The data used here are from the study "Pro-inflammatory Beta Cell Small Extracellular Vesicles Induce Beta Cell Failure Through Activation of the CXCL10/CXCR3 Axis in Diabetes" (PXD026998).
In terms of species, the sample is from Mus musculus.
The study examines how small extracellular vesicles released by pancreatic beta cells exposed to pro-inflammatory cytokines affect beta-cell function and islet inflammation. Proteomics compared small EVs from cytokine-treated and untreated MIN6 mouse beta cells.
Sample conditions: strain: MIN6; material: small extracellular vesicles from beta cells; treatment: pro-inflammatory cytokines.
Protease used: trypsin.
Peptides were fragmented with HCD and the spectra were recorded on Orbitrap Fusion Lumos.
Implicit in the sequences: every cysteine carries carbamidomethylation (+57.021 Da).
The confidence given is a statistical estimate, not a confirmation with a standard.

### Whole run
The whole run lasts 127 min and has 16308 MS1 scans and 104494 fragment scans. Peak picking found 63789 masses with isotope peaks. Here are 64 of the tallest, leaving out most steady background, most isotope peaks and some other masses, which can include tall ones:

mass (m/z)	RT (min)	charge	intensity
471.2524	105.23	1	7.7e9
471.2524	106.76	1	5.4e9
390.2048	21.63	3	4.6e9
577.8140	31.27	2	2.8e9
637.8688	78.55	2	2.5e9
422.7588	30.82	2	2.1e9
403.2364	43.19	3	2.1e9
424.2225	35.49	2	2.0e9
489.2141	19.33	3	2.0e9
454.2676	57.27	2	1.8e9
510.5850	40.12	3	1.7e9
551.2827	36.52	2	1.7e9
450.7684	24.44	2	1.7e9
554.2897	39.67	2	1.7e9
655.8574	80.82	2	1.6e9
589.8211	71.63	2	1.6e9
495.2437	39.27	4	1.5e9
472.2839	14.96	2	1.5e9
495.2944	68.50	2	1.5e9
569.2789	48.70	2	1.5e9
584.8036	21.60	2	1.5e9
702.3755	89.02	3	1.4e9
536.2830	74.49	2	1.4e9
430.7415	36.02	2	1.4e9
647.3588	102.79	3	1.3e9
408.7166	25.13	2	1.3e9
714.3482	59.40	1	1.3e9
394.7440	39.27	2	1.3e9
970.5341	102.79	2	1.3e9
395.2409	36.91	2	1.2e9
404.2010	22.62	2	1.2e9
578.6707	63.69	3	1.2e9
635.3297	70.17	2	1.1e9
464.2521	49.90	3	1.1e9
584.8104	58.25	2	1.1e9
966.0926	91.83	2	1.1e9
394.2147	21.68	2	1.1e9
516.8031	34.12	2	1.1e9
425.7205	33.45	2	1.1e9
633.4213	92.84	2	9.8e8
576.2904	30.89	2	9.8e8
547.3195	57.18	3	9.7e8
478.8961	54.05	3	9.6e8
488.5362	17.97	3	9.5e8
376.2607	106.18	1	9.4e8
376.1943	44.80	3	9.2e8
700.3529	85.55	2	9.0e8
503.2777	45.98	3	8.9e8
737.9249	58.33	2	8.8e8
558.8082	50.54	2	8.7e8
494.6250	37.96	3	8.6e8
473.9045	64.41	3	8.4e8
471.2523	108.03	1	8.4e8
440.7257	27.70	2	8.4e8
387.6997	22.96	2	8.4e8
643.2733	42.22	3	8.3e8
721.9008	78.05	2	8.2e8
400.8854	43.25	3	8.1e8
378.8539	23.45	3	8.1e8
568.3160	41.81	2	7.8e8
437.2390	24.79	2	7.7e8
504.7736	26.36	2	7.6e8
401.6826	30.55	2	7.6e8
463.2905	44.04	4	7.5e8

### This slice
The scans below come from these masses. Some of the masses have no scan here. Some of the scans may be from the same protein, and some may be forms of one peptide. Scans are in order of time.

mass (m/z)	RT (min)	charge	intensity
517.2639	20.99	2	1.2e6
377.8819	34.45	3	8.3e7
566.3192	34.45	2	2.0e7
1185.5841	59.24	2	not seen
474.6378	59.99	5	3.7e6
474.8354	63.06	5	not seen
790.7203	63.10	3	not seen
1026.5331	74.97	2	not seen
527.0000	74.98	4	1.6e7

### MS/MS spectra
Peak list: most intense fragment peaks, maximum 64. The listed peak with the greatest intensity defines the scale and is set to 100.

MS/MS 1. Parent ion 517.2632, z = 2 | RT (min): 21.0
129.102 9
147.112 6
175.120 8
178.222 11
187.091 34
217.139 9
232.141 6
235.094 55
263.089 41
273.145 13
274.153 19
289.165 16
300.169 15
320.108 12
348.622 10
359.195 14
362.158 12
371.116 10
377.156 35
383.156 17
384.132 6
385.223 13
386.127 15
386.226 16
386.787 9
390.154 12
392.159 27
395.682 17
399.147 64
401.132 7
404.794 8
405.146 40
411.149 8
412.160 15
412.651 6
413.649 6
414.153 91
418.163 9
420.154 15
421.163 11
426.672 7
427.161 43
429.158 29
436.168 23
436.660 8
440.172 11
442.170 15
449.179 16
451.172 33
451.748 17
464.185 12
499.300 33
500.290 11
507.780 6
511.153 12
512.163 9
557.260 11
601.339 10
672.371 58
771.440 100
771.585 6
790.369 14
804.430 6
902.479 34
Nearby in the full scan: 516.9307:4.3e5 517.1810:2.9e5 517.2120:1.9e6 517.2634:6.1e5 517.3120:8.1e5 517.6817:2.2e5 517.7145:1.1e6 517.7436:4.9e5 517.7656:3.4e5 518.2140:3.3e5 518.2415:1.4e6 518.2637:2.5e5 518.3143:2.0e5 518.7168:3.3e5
Candidates, best first: {"MMVANKPDK": "secure"}
Protein: Sorting nexin-2 (Snx2, Q9CWK8)
Matched peaks:
  147.112 y1
  359.195 y3
  601.339 y5
  672.371 y6
  771.440 y7
  386.226 y7++
  902.479 y8
  451.748 y8++
  263.089 b2
  362.158 b3
  129.102 y1-H2O
  235.094 a2

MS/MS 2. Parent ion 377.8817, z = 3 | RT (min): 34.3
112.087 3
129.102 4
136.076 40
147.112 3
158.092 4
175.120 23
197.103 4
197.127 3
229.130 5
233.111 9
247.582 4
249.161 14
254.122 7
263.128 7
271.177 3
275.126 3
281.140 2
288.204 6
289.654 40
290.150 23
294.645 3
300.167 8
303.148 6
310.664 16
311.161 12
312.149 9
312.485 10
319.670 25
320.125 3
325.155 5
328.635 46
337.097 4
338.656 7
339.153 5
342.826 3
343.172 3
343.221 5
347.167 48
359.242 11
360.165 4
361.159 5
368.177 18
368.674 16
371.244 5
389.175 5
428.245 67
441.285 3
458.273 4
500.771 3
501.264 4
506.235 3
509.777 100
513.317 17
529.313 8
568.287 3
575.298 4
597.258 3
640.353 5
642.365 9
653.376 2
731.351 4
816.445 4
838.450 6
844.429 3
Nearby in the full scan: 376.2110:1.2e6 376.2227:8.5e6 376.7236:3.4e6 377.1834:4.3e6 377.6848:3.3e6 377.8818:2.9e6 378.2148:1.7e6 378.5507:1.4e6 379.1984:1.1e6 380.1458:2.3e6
Candidates, best first: {"LYGREPQLR": "secure"}
Matched peaks:
  175.120 y1
  288.204 y2
  513.317 y4
  642.365 y5
  428.245 y7++
  509.777 y8++
  844.429 b7
  158.092 y1-NH3
  271.177 y2-NH3
  838.450 y7-NH3
  500.771 y8-H2O++
  501.264 y8-NH3++
  249.161 a2
  816.445 a7
  343.172 GRE internal
  506.235 YGRE internal
  112.087 Imm-R-NH3
  136.076 Imm-Y

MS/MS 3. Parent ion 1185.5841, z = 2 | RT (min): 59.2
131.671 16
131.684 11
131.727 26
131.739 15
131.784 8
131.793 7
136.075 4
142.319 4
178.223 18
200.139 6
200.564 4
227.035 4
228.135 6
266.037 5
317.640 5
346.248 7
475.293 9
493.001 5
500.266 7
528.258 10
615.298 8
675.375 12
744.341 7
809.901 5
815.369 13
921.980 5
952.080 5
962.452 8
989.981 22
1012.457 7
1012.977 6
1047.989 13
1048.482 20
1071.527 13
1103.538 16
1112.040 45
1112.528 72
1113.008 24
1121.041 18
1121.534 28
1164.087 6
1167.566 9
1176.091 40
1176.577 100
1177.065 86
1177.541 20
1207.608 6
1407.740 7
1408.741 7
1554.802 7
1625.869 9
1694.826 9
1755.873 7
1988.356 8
Candidates, best first: {"NLYHSEAFSINFRDAEEAKK at M+1": "secure"}
Matched peaks:
  346.248 y3
  475.293 y4
  675.375 y6
  1207.608 y10
  1407.740 y12
  1554.802 y13
  1625.869 y14
  989.981 y17++
  1071.527 y18++
  228.135 b2
  528.258 b4
  615.298 b5
  744.341 b6
  815.369 b7
  962.452 b8
  1694.826 b14
  1012.457 b17++
  1047.989 b18++
  1112.040 b19++
  1103.538 b19-NH3++
  200.139 a2
  500.266 a4
  1176.091 prec-H2O++
  1176.577 prec-NH3++
  136.075 Imm-Y
  1048.482 b18++ isotope
  1408.741 y12 isotope

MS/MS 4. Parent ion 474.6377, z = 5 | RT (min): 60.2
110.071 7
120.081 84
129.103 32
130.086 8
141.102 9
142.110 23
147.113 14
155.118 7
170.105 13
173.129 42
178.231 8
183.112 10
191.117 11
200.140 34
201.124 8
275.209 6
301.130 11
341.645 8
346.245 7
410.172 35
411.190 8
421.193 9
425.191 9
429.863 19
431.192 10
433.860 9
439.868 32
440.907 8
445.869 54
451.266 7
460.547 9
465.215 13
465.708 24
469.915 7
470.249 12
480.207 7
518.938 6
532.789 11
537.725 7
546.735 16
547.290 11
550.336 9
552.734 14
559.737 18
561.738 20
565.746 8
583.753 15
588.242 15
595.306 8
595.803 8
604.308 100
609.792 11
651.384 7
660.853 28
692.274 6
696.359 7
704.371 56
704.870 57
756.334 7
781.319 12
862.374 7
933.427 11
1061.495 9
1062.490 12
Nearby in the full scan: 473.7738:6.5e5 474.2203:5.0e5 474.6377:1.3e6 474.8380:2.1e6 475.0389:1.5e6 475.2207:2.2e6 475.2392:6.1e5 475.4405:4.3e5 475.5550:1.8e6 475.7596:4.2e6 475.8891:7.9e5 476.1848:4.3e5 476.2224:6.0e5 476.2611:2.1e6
Candidates, best first: {"NLYHSEAFSINFRDAEEAKK": "probable"}
Matched peaks:
  147.113 y1
  275.209 y2
  346.245 y3
  547.290 y9++
  604.308 y10++
  660.853 y11++
  440.907 y11+++
  704.371 y12++
  469.915 y12+++
  518.938 y13+++
  129.103 y1-H2O
  130.086 y1-NH3
  595.306 y10-H2O++
  595.803 y10-NH3++
  200.140 a2
  110.071 Imm-H
  120.081 Imm-F
  470.249 y12+++ isotope
  704.870 y12++ isotope

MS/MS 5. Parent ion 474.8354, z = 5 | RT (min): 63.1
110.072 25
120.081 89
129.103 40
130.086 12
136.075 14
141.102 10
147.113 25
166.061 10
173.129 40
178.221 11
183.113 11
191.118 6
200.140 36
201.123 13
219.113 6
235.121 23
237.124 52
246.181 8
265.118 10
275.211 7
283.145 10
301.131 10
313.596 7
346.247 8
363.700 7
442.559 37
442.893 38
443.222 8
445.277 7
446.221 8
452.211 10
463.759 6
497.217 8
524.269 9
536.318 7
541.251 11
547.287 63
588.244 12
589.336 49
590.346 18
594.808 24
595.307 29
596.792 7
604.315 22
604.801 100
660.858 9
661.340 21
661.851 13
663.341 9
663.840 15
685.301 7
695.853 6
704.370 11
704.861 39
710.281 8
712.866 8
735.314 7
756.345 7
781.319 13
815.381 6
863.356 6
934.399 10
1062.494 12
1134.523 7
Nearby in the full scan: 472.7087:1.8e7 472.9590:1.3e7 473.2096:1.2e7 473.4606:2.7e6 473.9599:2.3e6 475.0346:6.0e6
Relative to scan 4, the neutral mass is about 0.99 Da heavier. Shared peaks include scan 4's y1, y2, y3 and y9++. Shifted by that mass, divided by the ion's charge: scan 4's y10++ to 604.801, y11++ to 661.340, y12++ to 704.861.
Candidates, best first: {"NLYHSEAFSIN(deam)FRDAEEAKK": "probable"}
Matched peaks:
  147.113 y1
  275.211 y2
  346.247 y3
  547.287 y9++
  604.801 y10++
  661.340 y11++
  704.861 y12++
  815.381 b7
  129.103 y1-H2O
  130.086 y1-NH3
  695.853 y12-H2O++
  200.140 a2
  110.072 Imm-H
  120.081 Imm-F
  136.075 Imm-Y

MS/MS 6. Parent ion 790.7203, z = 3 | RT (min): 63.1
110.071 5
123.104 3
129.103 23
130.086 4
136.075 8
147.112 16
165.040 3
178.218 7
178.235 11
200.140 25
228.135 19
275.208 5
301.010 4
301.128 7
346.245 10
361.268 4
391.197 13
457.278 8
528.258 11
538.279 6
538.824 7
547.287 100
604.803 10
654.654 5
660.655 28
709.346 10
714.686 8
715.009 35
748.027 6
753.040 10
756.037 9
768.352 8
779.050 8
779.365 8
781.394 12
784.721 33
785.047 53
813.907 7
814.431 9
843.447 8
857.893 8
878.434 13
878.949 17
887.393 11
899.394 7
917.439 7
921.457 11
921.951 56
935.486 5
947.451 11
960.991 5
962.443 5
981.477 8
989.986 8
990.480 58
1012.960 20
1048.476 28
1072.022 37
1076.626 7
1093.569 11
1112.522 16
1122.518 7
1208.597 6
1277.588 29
Same neutral mass as scan 5, in a different charge state and at about the same time. Recurring here: that scan's y1, y2, y3, y9++ and y10++.
Candidates, best first: {"NLYHSEAFSIN(deam)FRDAEEAKK": "secure"}
Matched peaks:
  147.112 y1
  275.208 y2
  346.245 y3
  1093.569 y9
  547.287 y9++
  1208.597 y10
  604.803 y10++
  813.907 y14++
  878.434 y15++
  921.951 y16++
  990.480 y17++
  660.655 y17+++
  1072.022 y18++
  715.009 y18+++
  228.135 b2
  391.197 b3
  528.258 b4
  962.443 b8
  1277.588 b11
  1012.960 b17++
  1048.476 b18++
  1112.522 b19++
  129.103 y1-H2O
  130.086 y1-NH3
  457.278 y4-H2O
  538.279 y9-H2O++
  981.477 y17-H2O++
  200.140 a2
  784.721 prec-H2O+++
  785.047 prec-NH3+++
  301.128 YH internal
  110.071 Imm-H
  136.075 Imm-Y

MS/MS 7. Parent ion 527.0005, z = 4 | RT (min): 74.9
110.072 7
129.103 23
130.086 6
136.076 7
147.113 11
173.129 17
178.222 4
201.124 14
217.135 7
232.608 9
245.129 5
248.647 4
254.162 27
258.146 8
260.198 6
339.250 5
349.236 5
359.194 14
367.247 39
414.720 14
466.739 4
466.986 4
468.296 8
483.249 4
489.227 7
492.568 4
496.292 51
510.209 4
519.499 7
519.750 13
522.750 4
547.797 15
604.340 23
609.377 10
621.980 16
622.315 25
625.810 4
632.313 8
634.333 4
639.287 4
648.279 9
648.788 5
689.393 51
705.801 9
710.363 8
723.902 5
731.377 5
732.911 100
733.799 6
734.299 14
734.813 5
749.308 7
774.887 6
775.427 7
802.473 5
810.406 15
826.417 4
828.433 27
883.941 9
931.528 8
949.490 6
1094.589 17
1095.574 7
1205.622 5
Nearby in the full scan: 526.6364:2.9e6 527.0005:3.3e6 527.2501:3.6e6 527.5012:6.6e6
Candidates, best first: {"RPIELSDYIHPVCLPDK plus an iron(III) ion in place of three protons (+52.911 Da), site not determined": "probable"}
Matched peaks:
  147.113 y1
  359.194 y3
  632.313 y5
  731.377 y6
  828.433 y7
  414.720 y7++
  483.249 y8++
  254.162 b2
  367.247 b3
  496.292 b4
  248.647 b4++
  609.377 b5
  639.287 b10++
  129.103 y1-H2O
  130.086 y1-NH3
  349.236 b3-H2O
  339.250 a3
  468.296 a4
  522.750 prec-NH3++++
  110.072 Imm-H
  136.076 Imm-Y

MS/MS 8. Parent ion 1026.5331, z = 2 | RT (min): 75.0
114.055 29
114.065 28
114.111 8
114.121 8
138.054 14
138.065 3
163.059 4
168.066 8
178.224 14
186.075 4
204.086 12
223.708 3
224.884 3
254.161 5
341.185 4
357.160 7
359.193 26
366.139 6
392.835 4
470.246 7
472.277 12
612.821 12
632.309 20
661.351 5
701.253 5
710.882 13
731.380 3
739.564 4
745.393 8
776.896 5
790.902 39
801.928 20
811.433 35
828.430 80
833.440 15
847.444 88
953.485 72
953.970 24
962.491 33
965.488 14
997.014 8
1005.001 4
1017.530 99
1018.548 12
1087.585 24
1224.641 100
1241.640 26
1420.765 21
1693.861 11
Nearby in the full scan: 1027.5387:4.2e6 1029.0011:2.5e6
Relative to scan 7, this peptide measures about 52.92 Da lighter. Recurring here: scan 7's b2, y3, y5, y6 and y7. Shifted by that mass, divided by the ion's charge: scan 7's b10++ to 612.821.
Candidates, best first: {"RPIELSDYIHPVCLPDK": "secure"}
Matched peaks:
  359.193 y3
  472.277 y4
  632.309 y5
  731.380 y6
  828.430 y7
  965.488 y8
  1241.640 y10
  254.161 b2
  811.433 b7
  1087.585 b9
  1224.641 b10
  612.821 b10++
  661.351 b11++
  1420.765 b12
  710.882 b12++
  790.902 b13++
  1693.861 b14
  847.444 b14++
  953.485 b16++
  341.185 y3-H2O
  1017.530 prec-H2O++
  357.160 PVC internal
  470.246 PVCL internal

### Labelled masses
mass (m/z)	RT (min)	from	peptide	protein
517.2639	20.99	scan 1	MMVANKPDK	Snx2
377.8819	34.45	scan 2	LYGREPQLR	-
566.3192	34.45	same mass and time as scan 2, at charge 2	LYGREPQLR	-
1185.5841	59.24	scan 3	NLYHSEAFSINFRDAEEAKK at M+1	-
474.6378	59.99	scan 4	NLYHSEAFSINFRDAEEAKK	-
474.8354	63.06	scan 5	NLYHSEAFSIN(deam)FRDAEEAKK	-
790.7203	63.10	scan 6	NLYHSEAFSIN(deam)FRDAEEAKK	-
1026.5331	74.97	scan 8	RPIELSDYIHPVCLPDK	-
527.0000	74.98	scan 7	RPIELSDYIHPVCLPDK with an iron(III) ion in place of three protons (+52.911 Da); the site is not settled	-